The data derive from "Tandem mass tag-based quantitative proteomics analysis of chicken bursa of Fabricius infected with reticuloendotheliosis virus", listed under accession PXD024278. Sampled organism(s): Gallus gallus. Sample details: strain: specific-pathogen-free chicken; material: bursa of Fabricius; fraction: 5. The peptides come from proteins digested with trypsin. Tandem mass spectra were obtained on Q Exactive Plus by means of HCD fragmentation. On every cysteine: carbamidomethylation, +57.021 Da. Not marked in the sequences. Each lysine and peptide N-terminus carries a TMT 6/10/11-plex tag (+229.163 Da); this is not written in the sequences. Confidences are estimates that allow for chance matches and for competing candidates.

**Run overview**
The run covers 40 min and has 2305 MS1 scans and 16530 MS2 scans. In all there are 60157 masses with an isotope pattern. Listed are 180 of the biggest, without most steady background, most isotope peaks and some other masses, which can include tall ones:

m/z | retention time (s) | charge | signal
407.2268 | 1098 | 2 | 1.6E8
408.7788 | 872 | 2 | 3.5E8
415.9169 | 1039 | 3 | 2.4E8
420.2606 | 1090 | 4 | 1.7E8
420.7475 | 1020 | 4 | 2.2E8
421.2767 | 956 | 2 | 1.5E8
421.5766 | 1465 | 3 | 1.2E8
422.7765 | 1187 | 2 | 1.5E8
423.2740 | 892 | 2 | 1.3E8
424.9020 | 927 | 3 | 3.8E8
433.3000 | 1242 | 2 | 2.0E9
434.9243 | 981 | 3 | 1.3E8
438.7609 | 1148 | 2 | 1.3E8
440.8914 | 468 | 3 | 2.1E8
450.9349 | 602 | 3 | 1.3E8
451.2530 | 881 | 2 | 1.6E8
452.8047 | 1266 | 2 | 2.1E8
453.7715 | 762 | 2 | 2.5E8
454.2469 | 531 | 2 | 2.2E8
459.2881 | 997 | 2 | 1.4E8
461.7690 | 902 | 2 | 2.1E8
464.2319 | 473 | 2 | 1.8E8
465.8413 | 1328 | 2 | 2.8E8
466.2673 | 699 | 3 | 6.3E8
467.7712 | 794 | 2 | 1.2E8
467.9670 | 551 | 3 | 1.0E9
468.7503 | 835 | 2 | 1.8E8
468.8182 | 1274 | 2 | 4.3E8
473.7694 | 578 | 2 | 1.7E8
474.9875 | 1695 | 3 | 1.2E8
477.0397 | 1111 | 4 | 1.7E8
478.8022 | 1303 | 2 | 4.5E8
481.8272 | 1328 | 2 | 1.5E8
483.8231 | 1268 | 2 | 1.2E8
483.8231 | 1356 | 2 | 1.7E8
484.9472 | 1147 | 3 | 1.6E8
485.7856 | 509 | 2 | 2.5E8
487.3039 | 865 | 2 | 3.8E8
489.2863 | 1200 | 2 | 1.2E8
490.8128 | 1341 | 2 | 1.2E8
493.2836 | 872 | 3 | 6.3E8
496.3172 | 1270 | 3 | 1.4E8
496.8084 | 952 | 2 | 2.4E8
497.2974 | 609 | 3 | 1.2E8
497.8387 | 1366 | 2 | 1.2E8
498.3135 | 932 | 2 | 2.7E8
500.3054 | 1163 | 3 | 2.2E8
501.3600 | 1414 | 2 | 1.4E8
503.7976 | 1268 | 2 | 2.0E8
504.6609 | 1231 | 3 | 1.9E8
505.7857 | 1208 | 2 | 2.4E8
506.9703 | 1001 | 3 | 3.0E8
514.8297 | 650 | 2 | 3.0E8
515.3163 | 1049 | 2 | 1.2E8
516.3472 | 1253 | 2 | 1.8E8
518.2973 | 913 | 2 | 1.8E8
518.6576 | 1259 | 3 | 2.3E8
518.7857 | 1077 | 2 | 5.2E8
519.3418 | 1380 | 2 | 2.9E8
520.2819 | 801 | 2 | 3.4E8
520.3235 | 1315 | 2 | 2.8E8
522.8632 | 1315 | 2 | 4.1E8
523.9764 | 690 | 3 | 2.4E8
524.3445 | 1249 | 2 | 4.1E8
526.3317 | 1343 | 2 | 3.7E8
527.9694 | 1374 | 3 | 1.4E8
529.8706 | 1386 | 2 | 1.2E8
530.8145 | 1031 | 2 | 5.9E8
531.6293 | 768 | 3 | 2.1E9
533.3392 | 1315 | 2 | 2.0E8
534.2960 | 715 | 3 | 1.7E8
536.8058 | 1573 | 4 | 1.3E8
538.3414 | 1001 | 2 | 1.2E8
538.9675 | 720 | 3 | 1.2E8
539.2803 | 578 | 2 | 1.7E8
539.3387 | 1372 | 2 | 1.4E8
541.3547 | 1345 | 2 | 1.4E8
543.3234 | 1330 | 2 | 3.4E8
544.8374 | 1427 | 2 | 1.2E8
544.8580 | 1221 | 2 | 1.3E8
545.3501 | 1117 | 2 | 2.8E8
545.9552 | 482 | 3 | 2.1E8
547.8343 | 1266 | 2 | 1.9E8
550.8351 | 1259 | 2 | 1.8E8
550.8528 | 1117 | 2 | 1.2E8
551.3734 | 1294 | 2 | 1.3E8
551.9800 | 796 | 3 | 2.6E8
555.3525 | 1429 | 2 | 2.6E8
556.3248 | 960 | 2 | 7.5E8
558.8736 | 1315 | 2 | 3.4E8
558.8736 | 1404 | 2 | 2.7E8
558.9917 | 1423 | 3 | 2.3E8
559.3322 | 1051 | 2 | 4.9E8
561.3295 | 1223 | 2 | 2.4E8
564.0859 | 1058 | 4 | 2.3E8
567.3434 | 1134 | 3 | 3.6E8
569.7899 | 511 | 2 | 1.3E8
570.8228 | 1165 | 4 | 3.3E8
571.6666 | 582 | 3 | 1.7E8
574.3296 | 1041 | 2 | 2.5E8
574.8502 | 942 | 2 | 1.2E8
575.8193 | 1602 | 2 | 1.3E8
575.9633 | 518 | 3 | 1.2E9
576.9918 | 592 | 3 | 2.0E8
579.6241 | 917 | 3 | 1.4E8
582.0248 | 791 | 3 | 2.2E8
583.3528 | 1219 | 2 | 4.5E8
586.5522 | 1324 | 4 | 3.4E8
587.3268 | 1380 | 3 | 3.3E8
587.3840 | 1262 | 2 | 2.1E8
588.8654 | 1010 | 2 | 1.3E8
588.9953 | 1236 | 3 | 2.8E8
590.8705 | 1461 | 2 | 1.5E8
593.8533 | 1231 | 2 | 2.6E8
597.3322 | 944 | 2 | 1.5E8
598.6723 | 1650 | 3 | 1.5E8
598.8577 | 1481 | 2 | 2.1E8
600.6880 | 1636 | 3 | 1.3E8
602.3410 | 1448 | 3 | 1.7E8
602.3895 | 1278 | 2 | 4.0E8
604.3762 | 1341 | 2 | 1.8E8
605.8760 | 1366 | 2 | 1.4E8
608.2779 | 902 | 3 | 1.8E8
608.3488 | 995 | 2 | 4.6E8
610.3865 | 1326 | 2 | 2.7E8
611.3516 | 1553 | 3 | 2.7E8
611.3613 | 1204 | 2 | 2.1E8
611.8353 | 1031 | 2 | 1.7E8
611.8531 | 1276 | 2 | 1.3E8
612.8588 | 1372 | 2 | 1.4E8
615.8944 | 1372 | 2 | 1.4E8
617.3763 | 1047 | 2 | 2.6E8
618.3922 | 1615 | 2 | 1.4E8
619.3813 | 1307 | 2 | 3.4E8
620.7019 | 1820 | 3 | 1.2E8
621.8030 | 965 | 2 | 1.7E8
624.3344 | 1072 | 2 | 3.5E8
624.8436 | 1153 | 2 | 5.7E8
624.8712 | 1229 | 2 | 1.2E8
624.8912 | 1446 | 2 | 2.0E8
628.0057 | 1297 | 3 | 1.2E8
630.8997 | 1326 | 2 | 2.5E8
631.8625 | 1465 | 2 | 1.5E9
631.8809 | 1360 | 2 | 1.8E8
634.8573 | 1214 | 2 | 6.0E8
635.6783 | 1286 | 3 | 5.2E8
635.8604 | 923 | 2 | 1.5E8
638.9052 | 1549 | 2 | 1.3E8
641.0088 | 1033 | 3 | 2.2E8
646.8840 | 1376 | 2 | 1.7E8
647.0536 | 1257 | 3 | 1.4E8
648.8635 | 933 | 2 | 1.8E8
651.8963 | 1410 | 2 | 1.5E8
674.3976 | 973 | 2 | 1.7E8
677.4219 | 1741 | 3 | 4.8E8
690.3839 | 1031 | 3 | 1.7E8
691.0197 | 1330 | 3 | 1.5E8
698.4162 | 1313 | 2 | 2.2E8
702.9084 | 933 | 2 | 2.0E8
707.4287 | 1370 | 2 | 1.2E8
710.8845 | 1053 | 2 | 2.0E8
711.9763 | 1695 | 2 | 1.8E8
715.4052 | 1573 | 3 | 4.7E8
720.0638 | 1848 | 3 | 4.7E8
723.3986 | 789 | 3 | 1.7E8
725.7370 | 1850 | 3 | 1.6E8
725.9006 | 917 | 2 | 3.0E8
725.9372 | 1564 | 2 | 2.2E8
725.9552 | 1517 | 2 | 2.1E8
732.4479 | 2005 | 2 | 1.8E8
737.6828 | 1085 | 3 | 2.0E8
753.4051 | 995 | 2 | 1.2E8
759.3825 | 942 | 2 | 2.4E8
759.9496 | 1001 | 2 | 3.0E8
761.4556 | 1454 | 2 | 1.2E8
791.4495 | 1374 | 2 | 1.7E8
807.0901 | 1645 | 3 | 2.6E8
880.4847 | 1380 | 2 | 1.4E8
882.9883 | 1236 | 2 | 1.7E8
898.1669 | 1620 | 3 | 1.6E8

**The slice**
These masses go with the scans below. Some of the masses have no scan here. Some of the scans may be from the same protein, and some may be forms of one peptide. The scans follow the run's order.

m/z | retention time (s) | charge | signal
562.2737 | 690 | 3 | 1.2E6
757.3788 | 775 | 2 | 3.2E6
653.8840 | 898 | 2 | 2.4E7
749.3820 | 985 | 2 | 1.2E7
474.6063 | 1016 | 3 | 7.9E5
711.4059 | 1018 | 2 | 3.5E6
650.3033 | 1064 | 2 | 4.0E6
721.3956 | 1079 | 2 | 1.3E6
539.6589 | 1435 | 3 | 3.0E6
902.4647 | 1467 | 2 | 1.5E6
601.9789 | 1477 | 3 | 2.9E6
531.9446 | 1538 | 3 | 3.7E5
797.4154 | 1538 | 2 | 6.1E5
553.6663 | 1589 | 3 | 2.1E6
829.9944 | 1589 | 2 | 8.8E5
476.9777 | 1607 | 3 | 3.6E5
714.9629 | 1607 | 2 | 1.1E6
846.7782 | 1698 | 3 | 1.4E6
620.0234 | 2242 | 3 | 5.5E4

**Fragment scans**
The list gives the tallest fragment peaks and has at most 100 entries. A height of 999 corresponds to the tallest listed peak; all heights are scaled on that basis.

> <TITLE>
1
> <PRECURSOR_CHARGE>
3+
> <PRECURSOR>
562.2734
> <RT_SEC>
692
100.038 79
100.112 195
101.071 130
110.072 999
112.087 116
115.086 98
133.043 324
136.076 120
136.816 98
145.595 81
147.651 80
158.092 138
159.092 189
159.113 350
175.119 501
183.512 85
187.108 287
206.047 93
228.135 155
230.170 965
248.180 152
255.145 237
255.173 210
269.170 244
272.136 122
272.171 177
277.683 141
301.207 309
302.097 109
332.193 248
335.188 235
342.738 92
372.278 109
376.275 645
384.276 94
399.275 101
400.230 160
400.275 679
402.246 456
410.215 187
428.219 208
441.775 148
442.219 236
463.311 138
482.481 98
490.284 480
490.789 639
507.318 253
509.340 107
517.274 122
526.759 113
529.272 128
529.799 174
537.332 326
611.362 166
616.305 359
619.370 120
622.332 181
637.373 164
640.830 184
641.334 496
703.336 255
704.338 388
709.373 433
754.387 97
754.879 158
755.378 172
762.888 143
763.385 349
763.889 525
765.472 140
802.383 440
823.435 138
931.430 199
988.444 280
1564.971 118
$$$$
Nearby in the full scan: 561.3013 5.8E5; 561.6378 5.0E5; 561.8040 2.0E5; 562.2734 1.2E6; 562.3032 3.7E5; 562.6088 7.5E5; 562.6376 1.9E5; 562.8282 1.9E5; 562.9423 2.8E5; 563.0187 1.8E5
Ion assignments:
| m/z | ion |
|---|---|
| 175.119 | y1 +R |
| 272.171 | y2 +P |
| 400.230 | y3 +Q |
| 529.272 | y4 +E |
| 616.305 | y5 +S |
| 802.383 | y6 +W |
| 931.430 | y7 +E |
| 988.444 | y8 +G |
| 301.207 | b1 +A |
| 400.275 | b2 +V |
| 537.332 | b3 +H |
| 269.170 | b3^2 |
| 754.387 | b5 +CG |
| 442.219 | b6^2 +E |
| 158.092 | y1-NH3 |
| 255.145 | y2-NH3 |
| 372.278 | a2 |
| 509.340 | a3 |
| 101.071 | imm(Q) |
| 110.072 | imm(H) |
| 112.087 | imm(R-NH3) |
| 133.043 | imm(C(cam)) |
| 159.092 | imm(W) |
| 230.170 | tag ion |
Peptide call: AVHCGEWSEQPR
Match probability: 0.99
Protein: Round spermatid basic protein 1 like (RSBN1L, A0A8V0Y5U2)

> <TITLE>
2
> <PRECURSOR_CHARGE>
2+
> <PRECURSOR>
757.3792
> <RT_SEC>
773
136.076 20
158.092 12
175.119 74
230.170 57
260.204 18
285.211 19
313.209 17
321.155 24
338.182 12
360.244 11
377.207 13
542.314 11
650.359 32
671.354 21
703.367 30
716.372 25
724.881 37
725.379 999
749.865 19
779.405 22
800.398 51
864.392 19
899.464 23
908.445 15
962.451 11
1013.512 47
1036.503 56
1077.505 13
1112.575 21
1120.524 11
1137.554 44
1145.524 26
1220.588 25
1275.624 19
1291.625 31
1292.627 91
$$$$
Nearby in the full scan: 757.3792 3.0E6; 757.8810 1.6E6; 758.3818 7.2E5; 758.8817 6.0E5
Ion assignments:
| m/z | ion |
|---|---|
| 175.119 | y1 +R |
| 338.182 | y2 +Y |
| 650.359 | y5 +VNV |
| 779.405 | y6 +E |
| 908.445 | y7 +E |
| 1036.503 | y8 +Q |
| 1137.554 | y9 +T |
| 377.207 | b1 +M(ox) |
| 864.392 | b5 |
| 1077.505 | b7 +VN |
| 158.092 | y1-NH3 |
| 321.155 | y2-NH3 |
| 1120.524 | y9-NH3 |
| 542.314 | b3-CH4SO |
| 671.354 | b4-CH4SO |
| 800.398 | b5-CH4SO |
| 899.464 | b6-CH4SO |
| 1013.512 | b7-CH4SO |
| 1112.575 | b8-CH4SO |
| 725.379 | precursor-CH4SO^2 |
| 136.076 | imm(Y) |
| 230.170 | tag ion |
Peptide call: M(ox)TQEEVNVYR
Match probability: 0.99
Protein: Probable ATP-dependent RNA helicase DDX46 (DDX46, E1BSC0)

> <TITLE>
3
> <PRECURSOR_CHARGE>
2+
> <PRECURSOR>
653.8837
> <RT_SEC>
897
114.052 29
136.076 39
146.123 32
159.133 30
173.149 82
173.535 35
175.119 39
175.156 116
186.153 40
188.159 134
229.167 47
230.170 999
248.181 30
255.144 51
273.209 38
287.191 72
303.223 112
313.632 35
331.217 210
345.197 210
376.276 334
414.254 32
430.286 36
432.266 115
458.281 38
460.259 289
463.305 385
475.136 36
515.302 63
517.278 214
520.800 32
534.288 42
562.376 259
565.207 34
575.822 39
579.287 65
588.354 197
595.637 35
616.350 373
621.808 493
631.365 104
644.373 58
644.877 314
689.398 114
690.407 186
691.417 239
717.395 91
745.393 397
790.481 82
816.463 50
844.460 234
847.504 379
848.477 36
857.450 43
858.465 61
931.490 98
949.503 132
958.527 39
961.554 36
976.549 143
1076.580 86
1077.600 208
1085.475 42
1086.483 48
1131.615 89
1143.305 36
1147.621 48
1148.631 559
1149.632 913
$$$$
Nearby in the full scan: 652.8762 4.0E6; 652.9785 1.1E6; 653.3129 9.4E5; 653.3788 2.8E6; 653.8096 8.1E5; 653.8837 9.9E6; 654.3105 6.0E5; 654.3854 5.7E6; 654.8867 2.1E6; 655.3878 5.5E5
Ion assignments:
| m/z | ion |
|---|---|
| 376.276 | y1 +K |
| 463.305 | y2 +S |
| 562.376 | y3 +V |
| 691.417 | y4 +E |
| 790.481 | y5 +V |
| 847.504 | y6 +G |
| 976.549 | y7 +E |
| 331.217 | b1 +T |
| 460.259 | b2 +E |
| 517.278 | b3 +G |
| 616.350 | b4 +V |
| 745.393 | b5 +E |
| 844.460 | b6 +V |
| 931.490 | b7 +S |
| 303.223 | a1 |
| 432.266 | a2 |
| 588.354 | a4 |
| 717.395 | a5 |
| 816.463 | a6 |
| 644.877 | precursor-H2O^2 |
| 230.170 | tag ion |
Peptide call: TEGVEVSK
Match probability: 0.99
Protein: Probable ATP-dependent RNA helicase DDX46 (DDX46, E1BSC0)

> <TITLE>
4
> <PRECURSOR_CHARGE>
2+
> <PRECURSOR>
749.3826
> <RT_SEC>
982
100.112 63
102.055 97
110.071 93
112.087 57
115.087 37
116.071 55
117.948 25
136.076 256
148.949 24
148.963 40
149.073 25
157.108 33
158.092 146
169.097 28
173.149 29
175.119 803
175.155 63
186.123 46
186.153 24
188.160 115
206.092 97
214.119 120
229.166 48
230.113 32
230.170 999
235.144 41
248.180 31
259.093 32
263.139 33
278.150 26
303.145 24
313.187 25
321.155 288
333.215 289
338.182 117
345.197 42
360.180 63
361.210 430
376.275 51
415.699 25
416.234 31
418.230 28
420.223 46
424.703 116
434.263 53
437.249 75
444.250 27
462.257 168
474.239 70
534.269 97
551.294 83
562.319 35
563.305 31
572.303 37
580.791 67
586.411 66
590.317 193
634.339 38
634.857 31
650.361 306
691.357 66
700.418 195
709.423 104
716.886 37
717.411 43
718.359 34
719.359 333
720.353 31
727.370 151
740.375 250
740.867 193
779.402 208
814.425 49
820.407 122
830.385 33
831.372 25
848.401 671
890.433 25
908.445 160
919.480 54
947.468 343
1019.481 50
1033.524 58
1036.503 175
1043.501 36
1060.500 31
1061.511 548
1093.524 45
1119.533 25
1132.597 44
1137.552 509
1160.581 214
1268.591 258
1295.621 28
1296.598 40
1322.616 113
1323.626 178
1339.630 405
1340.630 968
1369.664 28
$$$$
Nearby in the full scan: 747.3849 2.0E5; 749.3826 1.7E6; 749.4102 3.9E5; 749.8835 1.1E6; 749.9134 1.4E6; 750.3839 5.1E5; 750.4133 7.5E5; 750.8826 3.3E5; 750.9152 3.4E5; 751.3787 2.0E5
Relative to scan 2, the neutral mass is about 15.99 Da lighter. Recurring here: scan 2's y1, y2, y5, y6, y7, y8 and y9. Moved by the same mass: that scan's b1 to 361.210, b5 to 848.401, b7 to 1061.511.
Ion assignments:
| m/z | ion |
|---|---|
| 175.119 | y1 +R |
| 338.182 | y2 +Y |
| 437.249 | y3 +V |
| 551.294 | y4 +N |
| 650.361 | y5 +V |
| 779.402 | y6 +E |
| 908.445 | y7 +E |
| 1036.503 | y8 +Q |
| 1137.552 | y9 +T |
| 361.210 | b1 +M |
| 462.257 | b2 +T |
| 590.317 | b3 +Q |
| 719.359 | b4 +E |
| 848.401 | b5 +E |
| 947.468 | b6 +V |
| 1061.511 | b7 +N |
| 1160.581 | b8 +V |
| 157.108 | y1-H2O |
| 158.092 | y1-NH3 |
| 321.155 | y2-NH3 |
| 420.223 | y3-NH3 |
| 534.269 | y4-NH3 |
| 890.433 | y7-H2O |
| 1019.481 | y8-NH3 |
| 1119.533 | y9-H2O |
| 444.250 | b2-H2O |
| 572.303 | b3-H2O |
| 830.385 | b5-H2O |
| 831.372 | b5-NH3 |
| 1043.501 | b7-H2O |
| 333.215 | a1 |
| 434.263 | a2 |
| 562.319 | a3 |
| 820.407 | a5 |
| 919.480 | a6 |
| 740.375 | precursor-H2O^2 |
| 740.867 | precursor-NH3^2 |
| 186.123 | int. VN-CO |
| 214.119 | int. VN |
| 230.113 | int. TQ |
| 235.144 | int. VY-CO |
| 259.093 | int. EE |
| 263.139 | int. VY |
| 313.187 | int. VNV |
| 102.055 | imm(E) |
| 112.087 | imm(R-NH3) |
| 136.076 | imm(Y) |
| 230.170 | tag ion |
Peptide call: MTQEEVNVYR
Match probability: 0.99
Protein: Probable ATP-dependent RNA helicase DDX46 (DDX46, E1BSC0)

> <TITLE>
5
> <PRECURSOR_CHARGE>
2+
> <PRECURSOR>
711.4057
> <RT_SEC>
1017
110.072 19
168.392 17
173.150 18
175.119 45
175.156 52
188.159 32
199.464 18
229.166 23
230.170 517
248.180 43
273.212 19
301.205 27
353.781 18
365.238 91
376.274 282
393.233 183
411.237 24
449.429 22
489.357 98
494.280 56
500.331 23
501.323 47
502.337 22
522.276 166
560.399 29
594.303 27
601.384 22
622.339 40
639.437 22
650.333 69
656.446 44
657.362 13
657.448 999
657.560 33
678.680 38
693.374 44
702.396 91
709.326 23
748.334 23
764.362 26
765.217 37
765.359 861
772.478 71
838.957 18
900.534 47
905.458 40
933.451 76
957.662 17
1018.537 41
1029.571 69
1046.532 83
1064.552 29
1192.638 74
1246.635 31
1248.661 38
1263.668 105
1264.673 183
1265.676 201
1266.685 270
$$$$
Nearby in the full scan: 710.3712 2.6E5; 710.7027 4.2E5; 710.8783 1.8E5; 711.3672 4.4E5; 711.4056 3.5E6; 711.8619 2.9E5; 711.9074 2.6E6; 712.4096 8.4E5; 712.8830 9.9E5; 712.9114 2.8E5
Ion assignments:
| m/z | ion |
|---|---|
| 376.274 | y1 +K |
| 489.357 | y2 +L |
| 560.399 | y3 +A |
| 657.448 | y4 +P |
| 772.478 | y5 +D |
| 900.534 | y6 +Q |
| 1029.571 | y7 +E |
| 393.233 | b1 +Y |
| 522.276 | b2 +E |
| 650.333 | b3 +Q |
| 765.359 | b4 +D |
| 933.451 | b6 +PA |
| 1046.532 | b7 +L |
| 639.437 | y4-H2O |
| 748.334 | b4-NH3 |
| 365.238 | a1 |
| 494.280 | a2 |
| 622.339 | a3 |
| 905.458 | a6 |
| 1018.537 | a7 |
| 702.396 | precursor-H2O^2 |
| 230.170 | tag ion |
Peptide call: YEQDPALK
Match probability: 0.99
Protein: Periplakin (PPL, A0A8V0Z0W8)

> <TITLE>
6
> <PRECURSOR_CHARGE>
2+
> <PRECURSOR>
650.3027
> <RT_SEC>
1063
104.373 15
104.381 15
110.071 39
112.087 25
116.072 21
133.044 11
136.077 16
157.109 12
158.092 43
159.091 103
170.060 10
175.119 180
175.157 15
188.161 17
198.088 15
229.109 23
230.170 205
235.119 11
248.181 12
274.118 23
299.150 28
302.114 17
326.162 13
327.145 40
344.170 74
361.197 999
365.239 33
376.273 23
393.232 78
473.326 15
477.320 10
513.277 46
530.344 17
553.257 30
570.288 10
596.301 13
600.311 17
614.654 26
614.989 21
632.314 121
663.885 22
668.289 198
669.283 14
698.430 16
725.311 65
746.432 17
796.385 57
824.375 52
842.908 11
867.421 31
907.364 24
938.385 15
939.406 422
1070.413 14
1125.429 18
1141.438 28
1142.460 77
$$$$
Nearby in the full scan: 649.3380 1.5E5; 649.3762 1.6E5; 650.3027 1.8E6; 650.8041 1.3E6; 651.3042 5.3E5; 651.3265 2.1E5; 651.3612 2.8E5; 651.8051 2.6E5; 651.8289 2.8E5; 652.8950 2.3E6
Ion assignments:
| m/z | ion |
|---|---|
| 175.119 | y1 +R |
| 361.197 | y2 +W |
| 632.314 | y5 +GVD |
| 907.364 | y7 +CN(deam) |
| 393.232 | b1 +Y |
| 553.257 | b2 +C |
| 668.289 | b3 +N(deam) |
| 725.311 | b4 +G |
| 824.375 | b5 +V |
| 939.406 | b6 +D |
| 157.109 | y1-H2O |
| 158.092 | y1-NH3 |
| 344.170 | y2-NH3 |
| 365.239 | a1 |
| 796.385 | a5 |
| 274.118 | int. DW-CO |
| 302.114 | int. DW |
| 112.087 | imm(R-NH3) |
| 133.044 | imm(C(cam)) |
| 136.077 | imm(Y) |
| 159.091 | imm(W) |
| 230.170 | tag ion |
Peptide call: YCN(deam)GVDWR
Match probability: 0.99
Protein: Eukaryotic translation initiation factor 3 subunit D (EIF3D, F1NCE1)

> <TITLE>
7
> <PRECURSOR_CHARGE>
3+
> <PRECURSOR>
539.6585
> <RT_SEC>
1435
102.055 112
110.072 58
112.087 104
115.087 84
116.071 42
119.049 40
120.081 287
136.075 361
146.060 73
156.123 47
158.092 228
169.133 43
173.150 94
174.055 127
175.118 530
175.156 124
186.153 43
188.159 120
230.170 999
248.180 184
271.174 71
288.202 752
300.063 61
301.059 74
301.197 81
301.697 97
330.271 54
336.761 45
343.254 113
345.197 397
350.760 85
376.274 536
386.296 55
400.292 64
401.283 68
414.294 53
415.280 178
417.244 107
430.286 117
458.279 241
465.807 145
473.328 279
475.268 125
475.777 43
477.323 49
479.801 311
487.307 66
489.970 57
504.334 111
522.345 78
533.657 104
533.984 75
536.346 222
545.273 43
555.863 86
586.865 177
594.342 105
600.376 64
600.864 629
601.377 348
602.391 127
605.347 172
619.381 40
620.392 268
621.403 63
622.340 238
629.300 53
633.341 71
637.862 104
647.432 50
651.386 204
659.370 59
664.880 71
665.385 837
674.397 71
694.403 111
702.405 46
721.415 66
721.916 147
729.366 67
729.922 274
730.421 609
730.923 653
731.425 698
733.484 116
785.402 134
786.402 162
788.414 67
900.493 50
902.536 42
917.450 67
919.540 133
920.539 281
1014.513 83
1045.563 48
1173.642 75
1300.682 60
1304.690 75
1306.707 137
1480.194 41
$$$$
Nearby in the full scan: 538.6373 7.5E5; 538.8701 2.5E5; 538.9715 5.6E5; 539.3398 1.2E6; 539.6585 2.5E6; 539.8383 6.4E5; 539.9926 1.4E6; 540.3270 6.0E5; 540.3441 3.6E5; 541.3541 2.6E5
Ion assignments:
| m/z | ion |
|---|---|
| 175.118 | y1 +R |
| 288.202 | y2 +L |
| 417.244 | y3 +E |
| 659.370 | y5 +LE |
| 788.414 | y6 +E |
| 917.450 | y7 +E |
| 637.862 | y8^2 +K |
| 343.254 | b1 +L |
| 350.760 | b2^2 +K |
| 415.280 | b3^2 +E |
| 479.801 | b4^2 +E |
| 536.346 | b5^2 +L |
| 600.864 | b6^2 +E |
| 665.385 | b7^2 +E |
| 158.092 | y1-NH3 |
| 271.174 | y2-NH3 |
| 533.657 | precursor-H2O^3 |
| 533.984 | precursor-NH3^3 |
| 102.055 | imm(E) |
| 112.087 | imm(R-NH3) |
| 230.170 | tag ion |
Peptide call: LKEELEELR
Match probability: 0.99
Protein: Periplakin (PPL, A0A8V0Z0W8)

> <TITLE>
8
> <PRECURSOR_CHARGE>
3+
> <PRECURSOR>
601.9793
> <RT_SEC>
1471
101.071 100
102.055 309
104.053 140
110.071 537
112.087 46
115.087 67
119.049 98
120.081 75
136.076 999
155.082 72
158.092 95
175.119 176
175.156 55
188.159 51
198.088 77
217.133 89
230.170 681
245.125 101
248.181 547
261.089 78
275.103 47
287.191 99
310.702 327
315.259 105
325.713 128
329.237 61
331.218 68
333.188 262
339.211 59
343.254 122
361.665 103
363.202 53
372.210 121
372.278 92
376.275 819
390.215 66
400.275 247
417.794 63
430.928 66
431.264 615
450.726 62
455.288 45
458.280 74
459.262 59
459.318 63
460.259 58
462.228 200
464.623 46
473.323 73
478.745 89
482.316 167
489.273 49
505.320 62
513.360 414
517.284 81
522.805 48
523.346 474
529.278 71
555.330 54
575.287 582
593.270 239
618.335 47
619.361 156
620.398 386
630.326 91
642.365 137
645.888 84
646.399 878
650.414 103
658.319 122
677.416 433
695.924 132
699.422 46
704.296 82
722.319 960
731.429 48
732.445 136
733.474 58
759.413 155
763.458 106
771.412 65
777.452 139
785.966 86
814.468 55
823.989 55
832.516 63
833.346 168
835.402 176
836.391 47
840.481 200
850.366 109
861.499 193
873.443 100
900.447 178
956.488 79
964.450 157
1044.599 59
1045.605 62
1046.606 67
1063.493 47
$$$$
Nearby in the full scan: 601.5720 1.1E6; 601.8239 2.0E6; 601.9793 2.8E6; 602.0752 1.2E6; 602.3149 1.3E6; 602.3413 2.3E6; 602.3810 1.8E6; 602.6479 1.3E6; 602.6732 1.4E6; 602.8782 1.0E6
Ion assignments:
| m/z | ion |
|---|---|
| 376.275 | y1 +K |
| 523.346 | y2 +F |
| 620.398 | y3 +P |
| 310.702 | y3^2 |
| 677.416 | y4 +G |
| 339.211 | y4^2 |
| 840.481 | y5 +Y |
| 331.218 | b1 +T |
| 460.259 | b2 +E |
| 575.287 | b3 +D |
| 722.319 | b4 +M(ox) |
| 835.402 | b5 +I |
| 964.450 | b6 +E |
| 658.319 | b4-CH4SO |
| 771.412 | b5-CH4SO |
| 900.447 | b6-CH4SO |
| 102.055 | imm(E) |
| 104.053 | imm(M) |
| 120.081 | imm(F) |
| 136.076 | imm(Y) |
| 230.170 | tag ion |
Peptide call: TEDM(ox)IEYGPFK
Match probability: 0.99
Protein: Dolichyl-diphosphooligosaccharide--protein glycosyltransferase subunit 1 (A0A8V1AFT8)
Probably mixed in: SEAELNTVLNEK, charge 3, m/z 602.34; its peaks: y2 505.320, b3 517.284, y3 619.361, y4 732.445, b5 759.413, y7 1046.606

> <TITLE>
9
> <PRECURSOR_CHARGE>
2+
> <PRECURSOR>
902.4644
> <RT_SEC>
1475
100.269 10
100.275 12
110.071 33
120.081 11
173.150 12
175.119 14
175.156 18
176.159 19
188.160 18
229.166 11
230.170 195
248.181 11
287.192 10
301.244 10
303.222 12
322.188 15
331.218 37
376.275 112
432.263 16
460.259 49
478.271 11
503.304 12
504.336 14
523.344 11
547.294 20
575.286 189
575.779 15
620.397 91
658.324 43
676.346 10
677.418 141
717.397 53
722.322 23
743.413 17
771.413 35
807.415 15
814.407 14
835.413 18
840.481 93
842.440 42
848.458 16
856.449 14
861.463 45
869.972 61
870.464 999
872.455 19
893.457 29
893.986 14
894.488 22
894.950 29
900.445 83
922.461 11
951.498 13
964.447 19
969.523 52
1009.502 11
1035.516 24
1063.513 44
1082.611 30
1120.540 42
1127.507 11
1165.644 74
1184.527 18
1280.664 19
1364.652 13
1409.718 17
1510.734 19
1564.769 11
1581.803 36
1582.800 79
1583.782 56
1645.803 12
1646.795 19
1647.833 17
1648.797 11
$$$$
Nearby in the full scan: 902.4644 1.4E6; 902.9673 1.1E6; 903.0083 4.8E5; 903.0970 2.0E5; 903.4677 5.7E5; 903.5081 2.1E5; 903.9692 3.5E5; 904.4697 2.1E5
Same neutral mass as scan 8, at another charge and at about the same time. Shared peaks include that scan's b4, b5, b6, y1, y2, y3, y4 and y5.
Ion assignments:
| m/z | ion |
|---|---|
| 376.275 | y1 +K |
| 523.344 | y2 +F |
| 620.397 | y3 +P |
| 677.418 | y4 +G |
| 840.481 | y5 +Y |
| 969.523 | y6 +E |
| 1082.611 | y7 +I |
| 331.218 | b1 +T |
| 460.259 | b2 +E |
| 575.286 | b3 +D |
| 722.322 | b4 +M(ox) |
| 835.413 | b5 +I |
| 964.447 | b6 +E |
| 1127.507 | b7 +Y |
| 1184.527 | b8 +G |
| 1165.644 | y8-CH4SO |
| 1280.664 | y9-CH4SO |
| 1409.718 | y10-CH4SO |
| 658.324 | b4-CH4SO |
| 900.445 | b6-CH4SO |
| 1063.513 | b7-CH4SO |
| 1120.540 | b8-CH4SO |
| 1364.652 | b10-CH4SO |
| 303.222 | a1 |
| 432.263 | a2 |
| 547.294 | a3 |
| 807.415 | a5 |
| 870.464 | precursor-CH4SO^2 |
| 893.457 | precursor-H2O^2 |
| 120.081 | imm(F) |
| 230.170 | tag ion |
Peptide call: TEDM(ox)IEYGPFK
Match probability: 0.99
Protein: Dolichyl-diphosphooligosaccharide--protein glycosyltransferase subunit 1 (A0A8V1AFT8)

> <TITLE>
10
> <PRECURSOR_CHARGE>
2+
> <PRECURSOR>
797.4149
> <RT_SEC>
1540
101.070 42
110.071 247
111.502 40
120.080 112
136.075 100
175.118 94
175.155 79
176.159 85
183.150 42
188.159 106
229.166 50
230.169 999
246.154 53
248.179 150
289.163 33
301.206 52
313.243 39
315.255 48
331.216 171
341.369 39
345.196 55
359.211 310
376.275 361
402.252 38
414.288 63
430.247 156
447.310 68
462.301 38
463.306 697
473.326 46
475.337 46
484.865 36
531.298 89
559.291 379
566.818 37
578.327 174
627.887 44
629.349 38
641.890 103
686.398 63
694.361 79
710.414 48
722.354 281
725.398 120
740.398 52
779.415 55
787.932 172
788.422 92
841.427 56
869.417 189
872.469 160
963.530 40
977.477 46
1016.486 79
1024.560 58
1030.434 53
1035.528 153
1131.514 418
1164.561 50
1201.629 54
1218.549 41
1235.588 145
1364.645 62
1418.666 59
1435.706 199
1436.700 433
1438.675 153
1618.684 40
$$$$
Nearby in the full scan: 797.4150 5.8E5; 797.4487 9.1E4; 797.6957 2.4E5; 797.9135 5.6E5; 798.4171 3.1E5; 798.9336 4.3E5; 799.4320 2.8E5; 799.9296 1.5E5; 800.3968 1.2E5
Ion assignments:
| m/z | ion |
|---|---|
| 376.275 | y1 +K |
| 463.306 | y2 +S |
| 578.327 | y3 +D |
| 725.398 | y4 +F |
| 872.469 | y5 +F |
| 1035.528 | y6 +Y |
| 1164.561 | y7 +E |
| 359.211 | b1 +E |
| 430.247 | b2 +A |
| 559.291 | b3 +E |
| 722.354 | b4 +Y |
| 869.417 | b5 +F |
| 1016.486 | b6 +F |
| 1131.514 | b7 +D |
| 1218.549 | b8 +S |
| 331.216 | a1 |
| 402.252 | a2 |
| 531.298 | a3 |
| 694.361 | a4 |
| 841.427 | a5 |
| 120.080 | imm(F) |
| 136.075 | imm(Y) |
| 230.169 | tag ion |
Peptide call: EAEYFFDSK
Match probability: 0.99
Protein: Terminal uridylyl transferase 4 (ZCCHC11, A0A8V1A0M0)

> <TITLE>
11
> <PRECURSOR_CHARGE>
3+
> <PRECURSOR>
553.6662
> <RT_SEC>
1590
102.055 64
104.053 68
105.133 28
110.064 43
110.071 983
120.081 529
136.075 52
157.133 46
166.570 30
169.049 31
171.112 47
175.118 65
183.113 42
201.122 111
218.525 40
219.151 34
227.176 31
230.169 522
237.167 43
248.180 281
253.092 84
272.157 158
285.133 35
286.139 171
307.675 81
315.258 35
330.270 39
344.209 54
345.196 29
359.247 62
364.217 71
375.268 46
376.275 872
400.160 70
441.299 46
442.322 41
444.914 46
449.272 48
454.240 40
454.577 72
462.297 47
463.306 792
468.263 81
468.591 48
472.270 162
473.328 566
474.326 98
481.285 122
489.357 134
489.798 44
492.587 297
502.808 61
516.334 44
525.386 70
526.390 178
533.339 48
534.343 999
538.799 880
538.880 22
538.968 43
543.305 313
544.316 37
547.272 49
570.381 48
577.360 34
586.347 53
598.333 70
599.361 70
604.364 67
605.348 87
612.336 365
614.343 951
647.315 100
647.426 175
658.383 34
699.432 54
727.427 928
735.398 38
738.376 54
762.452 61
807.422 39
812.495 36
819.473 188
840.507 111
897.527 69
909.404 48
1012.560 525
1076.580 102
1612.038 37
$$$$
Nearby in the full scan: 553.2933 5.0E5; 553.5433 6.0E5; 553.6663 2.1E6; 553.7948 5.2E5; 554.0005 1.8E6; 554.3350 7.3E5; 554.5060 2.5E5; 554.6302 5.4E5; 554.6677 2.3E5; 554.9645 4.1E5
Ion assignments:
| m/z | ion |
|---|---|
| 376.275 | y1 +K |
| 463.306 | y2 +S |
| 534.343 | y3 +A |
| 647.426 | y4 +I |
| 762.452 | y5 +D |
| 819.473 | y6 +G |
| 658.383 | y11^2 |
| 344.209 | b1 +N |
| 472.270 | b2 +Q |
| 543.305 | b3 +A |
| 614.343 | b4 +A |
| 727.427 | b5 +L |
| 840.507 | b6 +L |
| 897.527 | b7 +G |
| 1012.560 | b8 +D |
| 359.247 | y1-NH3 |
| 516.334 | y3-H2O |
| 586.347 | a4 |
| 699.432 | a5 |
| 171.112 | int. LG |
| 227.176 | int. LL |
| 272.157 | int. IAS |
| 286.139 | int. LGD |
| 230.169 | tag ion |
Peptide call: NQAALLGDIASK
Match probability: 0.99
Protein: Periplakin (PPL, A0A8V0Z0W8)

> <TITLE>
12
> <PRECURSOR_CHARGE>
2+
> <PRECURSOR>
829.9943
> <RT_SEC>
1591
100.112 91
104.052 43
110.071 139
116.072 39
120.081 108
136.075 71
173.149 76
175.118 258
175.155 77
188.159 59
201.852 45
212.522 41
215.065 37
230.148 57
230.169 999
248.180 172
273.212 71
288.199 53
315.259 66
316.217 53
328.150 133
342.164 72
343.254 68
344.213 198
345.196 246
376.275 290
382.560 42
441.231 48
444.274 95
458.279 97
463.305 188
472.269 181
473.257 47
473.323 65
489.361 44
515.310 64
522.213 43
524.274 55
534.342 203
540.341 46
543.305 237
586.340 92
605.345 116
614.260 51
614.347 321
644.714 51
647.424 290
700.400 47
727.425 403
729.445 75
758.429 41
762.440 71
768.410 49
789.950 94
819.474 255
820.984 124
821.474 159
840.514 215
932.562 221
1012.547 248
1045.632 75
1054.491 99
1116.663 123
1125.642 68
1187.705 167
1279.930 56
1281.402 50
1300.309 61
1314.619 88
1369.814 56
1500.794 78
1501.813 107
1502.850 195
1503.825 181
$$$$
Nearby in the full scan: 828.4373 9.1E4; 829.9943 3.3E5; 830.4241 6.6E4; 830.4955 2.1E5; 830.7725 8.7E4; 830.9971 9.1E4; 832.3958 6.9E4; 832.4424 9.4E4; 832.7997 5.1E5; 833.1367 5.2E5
Same neutral mass as scan 11, at another charge and at about the same time. Shared peaks include that scan's b6, b8, y1, y2, y3, y4, y5 and y6.
Ion assignments:
| m/z | ion |
|---|---|
| 376.275 | y1 +K |
| 463.305 | y2 +S |
| 534.342 | y3 +A |
| 647.424 | y4 +I |
| 762.440 | y5 +D |
| 819.474 | y6 +G |
| 932.562 | y7 +L |
| 1045.632 | y8 +L |
| 1116.663 | y9 +A |
| 1187.705 | y10 +A |
| 344.213 | b1 +N |
| 472.269 | b2 +Q |
| 543.305 | b3 +A |
| 614.347 | b4 +A |
| 727.425 | b5 +L |
| 840.514 | b6 +L |
| 1012.547 | b8 +GD |
| 1125.642 | b9 +I |
| 316.217 | a1 |
| 444.274 | a2 |
| 515.310 | a3 |
| 820.984 | precursor-H2O^2 |
| 821.474 | precursor-NH3^2 |
| 230.169 | tag ion |
Peptide call: NQAALLGDIASK
Match probability: 0.99
Protein: Periplakin (PPL, A0A8V0Z0W8)

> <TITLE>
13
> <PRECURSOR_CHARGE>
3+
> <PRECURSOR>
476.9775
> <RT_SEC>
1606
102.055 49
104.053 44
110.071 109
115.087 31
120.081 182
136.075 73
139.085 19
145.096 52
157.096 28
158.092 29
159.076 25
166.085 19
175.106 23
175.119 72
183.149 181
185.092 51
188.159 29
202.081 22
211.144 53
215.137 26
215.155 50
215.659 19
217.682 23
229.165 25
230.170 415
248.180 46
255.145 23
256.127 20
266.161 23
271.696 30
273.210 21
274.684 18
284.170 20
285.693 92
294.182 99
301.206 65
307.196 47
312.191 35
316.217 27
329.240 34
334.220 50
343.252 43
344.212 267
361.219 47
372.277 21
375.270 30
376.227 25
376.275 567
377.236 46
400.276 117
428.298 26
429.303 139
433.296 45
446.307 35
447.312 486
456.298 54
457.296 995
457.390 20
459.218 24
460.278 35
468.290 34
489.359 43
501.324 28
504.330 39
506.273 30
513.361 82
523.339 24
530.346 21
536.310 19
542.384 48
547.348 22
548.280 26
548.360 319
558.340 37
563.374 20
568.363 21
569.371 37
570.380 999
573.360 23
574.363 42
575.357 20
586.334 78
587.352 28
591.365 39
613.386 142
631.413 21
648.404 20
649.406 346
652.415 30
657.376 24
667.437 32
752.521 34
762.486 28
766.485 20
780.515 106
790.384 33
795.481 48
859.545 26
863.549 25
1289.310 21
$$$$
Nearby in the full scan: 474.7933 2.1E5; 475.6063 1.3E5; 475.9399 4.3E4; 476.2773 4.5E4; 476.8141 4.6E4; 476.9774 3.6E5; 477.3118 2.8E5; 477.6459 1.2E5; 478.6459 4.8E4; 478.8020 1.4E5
Ion assignments:
| m/z | ion |
|---|---|
| 376.275 | y1 +K |
| 447.312 | y2 +A |
| 548.360 | y3 +T |
| 274.684 | y3^2 |
| 649.406 | y4 +T |
| 762.486 | y5 +I |
| 859.545 | y6 +P |
| 344.212 | b1 +N |
| 457.296 | b2 +I |
| 570.380 | b3 +L |
| 667.437 | b4 +P |
| 780.515 | b5 +I |
| 530.346 | y3-H2O |
| 863.549 | b6-H2O |
| 316.217 | a1 |
| 429.303 | a2 |
| 542.384 | a3 |
| 752.521 | a5 |
| 183.149 | int. LP-CO |
| 211.144 | int. LP |
| 215.137 | int. IT |
| 294.182 | int. PIT-H2O |
| 312.191 | int. PIT |
| 230.170 | tag ion |
Peptide call: NILPITTAK
Match probability: 0.99
Protein: Terminal uridylyl transferase 4 (ZCCHC11, A0A8V1A0M0)

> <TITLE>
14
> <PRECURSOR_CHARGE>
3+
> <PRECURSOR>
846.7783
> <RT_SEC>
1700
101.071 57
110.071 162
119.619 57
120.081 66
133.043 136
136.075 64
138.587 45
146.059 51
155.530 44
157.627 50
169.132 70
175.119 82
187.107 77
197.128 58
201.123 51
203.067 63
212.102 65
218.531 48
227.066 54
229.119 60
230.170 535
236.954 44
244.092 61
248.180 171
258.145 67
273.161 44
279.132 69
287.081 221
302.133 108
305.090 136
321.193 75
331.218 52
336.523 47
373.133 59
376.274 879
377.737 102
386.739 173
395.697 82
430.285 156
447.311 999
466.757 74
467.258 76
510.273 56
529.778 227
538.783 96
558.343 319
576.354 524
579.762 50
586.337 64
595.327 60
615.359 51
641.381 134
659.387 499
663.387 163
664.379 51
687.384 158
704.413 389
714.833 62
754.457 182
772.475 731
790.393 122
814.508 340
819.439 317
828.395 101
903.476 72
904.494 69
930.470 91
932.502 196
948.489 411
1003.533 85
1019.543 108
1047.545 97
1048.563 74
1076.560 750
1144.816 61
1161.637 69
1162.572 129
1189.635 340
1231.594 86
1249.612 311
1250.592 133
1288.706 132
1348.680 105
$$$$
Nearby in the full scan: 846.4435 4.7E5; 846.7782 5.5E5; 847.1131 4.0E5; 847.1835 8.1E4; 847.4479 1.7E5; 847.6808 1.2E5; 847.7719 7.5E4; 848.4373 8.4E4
Ion assignments:
| m/z | ion |
|---|---|
| 376.274 | y1 +K |
| 447.311 | y2 +A |
| 576.354 | y3 +E |
| 704.413 | y4 +Q |
| 819.439 | y5 +D |
| 948.489 | y6 +E |
| 1047.545 | y7 +V |
| 1162.572 | y8 +D |
| 1249.612 | y9 +S |
| 1348.680 | y10 +V |
| 430.285 | b2 +SI |
| 558.343 | b3 +Q |
| 659.387 | b4 +T |
| 772.475 | b5 +I |
| 932.502 | b6 +C |
| 1019.543 | b7 +S |
| 1076.560 | b8 +G |
| 1189.635 | b9 +L |
| 1288.706 | b10 +V |
| 687.384 | y4-NH3 |
| 930.470 | y6-H2O |
| 1231.594 | y9-H2O |
| 641.381 | b4-H2O |
| 754.457 | b5-H2O |
| 1048.563 | a8 |
| 187.107 | int. VS |
| 201.123 | int. VE-CO |
| 203.067 | int. SD |
| 229.119 | int. VE |
| 244.092 | int. DQ |
| 258.145 | int. SGL |
| 287.081 | int. CSG-H2O |
| 302.133 | int. VSD |
| 305.090 | int. CSG |
| 373.133 | int. EDQ |
| 101.071 | imm(Q) |
| 133.043 | imm(C(cam)) |
| 230.170 | tag ion |
Peptide call: SIQTICSGLVSDVEDQEAK isolated at M+1
Match probability: 0.99
Protein: Round spermatid basic protein 1 like (RSBN1L, A0A8V0Y5U2)

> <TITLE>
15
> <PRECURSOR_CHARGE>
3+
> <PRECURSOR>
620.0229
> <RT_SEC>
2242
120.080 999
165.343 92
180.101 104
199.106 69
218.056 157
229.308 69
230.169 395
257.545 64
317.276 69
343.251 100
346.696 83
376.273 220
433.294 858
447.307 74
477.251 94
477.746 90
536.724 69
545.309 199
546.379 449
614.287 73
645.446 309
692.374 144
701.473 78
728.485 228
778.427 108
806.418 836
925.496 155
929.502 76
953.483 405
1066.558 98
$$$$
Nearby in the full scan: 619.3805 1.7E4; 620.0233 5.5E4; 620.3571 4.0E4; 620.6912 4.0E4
Ion assignments:
| m/z | ion |
|---|---|
| 376.273 | y1 +K |
| 433.294 | y2 +G |
| 546.379 | y3 +L |
| 645.446 | y4 +V |
| 343.251 | b1 +L |
| 545.309 | b3 +SD |
| 692.374 | b4 +F |
| 806.418 | b5 +N |
| 953.483 | b6 +F |
| 1066.558 | b7 +L |
| 728.485 | y5-CH4SO |
| 778.427 | a5 |
| 925.496 | a6 |
| 120.080 | imm(F) |
| 230.169 | tag ion |
Peptide call: LSDFNFLM(ox)VLGK
Match probability: 0.99
Protein: Protein kinase C (PRKCB, A0A1D5PUY5)

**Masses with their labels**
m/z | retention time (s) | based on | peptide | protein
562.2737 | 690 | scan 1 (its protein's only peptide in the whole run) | AVHCGEWSEQPR | RSBN1L (rests on one peptide)
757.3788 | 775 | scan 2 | M(ox)TQEEVNVYR | DDX46
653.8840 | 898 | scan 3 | TEGVEVSK | DDX46
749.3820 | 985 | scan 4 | MTQEEVNVYR | DDX46
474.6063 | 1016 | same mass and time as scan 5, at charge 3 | YEQDPALK | PPL
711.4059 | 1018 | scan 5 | YEQDPALK | PPL
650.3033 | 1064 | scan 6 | YCN(deam)GVDWR | EIF3D
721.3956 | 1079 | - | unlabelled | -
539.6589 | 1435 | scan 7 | LKEELEELR | PPL
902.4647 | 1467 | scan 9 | TEDM(ox)IEYGPFK | Dolichyl-diphosphooligosaccharide--protein glycosyltransferase subunit 1 (A0A8V1AFT8)
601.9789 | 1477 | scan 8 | TEDM(ox)IEYGPFK | Dolichyl-diphosphooligosaccharide--protein glycosyltransferase subunit 1 (A0A8V1AFT8)
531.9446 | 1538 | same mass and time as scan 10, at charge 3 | EAEYFFDSK | ZCCHC11
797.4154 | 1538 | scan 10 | EAEYFFDSK | ZCCHC11
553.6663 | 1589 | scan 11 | NQAALLGDIASK | PPL
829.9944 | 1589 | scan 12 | NQAALLGDIASK | PPL
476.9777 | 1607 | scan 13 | NILPITTAK | ZCCHC11
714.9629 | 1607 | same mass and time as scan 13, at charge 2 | NILPITTAK | ZCCHC11
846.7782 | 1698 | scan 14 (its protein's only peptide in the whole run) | SIQTICSGLVSDVEDQEAK isolated at M+1 | RSBN1L (rests on one peptide)
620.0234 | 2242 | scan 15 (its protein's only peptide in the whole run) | LSDFNFLM(ox)VLGK | PRKCB (rests on one peptide)

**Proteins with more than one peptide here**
- Scans 1 and 14: 2 peptides of Round spermatid basic protein 1 like (RSBN1L, A0A8V0Y5U2). These scans cover residues 271-289 and 589-600 of its 843 residues.
- Scans 2, 3 and 4: 2 peptides of Probable ATP-dependent RNA helicase DDX46 (DDX46, E1BSC0). These scans cover residues 121-128 and 349-358 of its 1043 residues.
- Scans 5, 7, 11 and 12: 3 peptides of Periplakin (PPL, A0A8V0Z0W8). These scans cover residues 798-809, 1042-1050 and 1387-1394 of its 1792 residues.
- Scans 10 and 13: 2 peptides of Terminal uridylyl transferase 4 (ZCCHC11, A0A8V1A0M0). These scans cover residues 1010-1018 and 1237-1245 of its 1637 residues.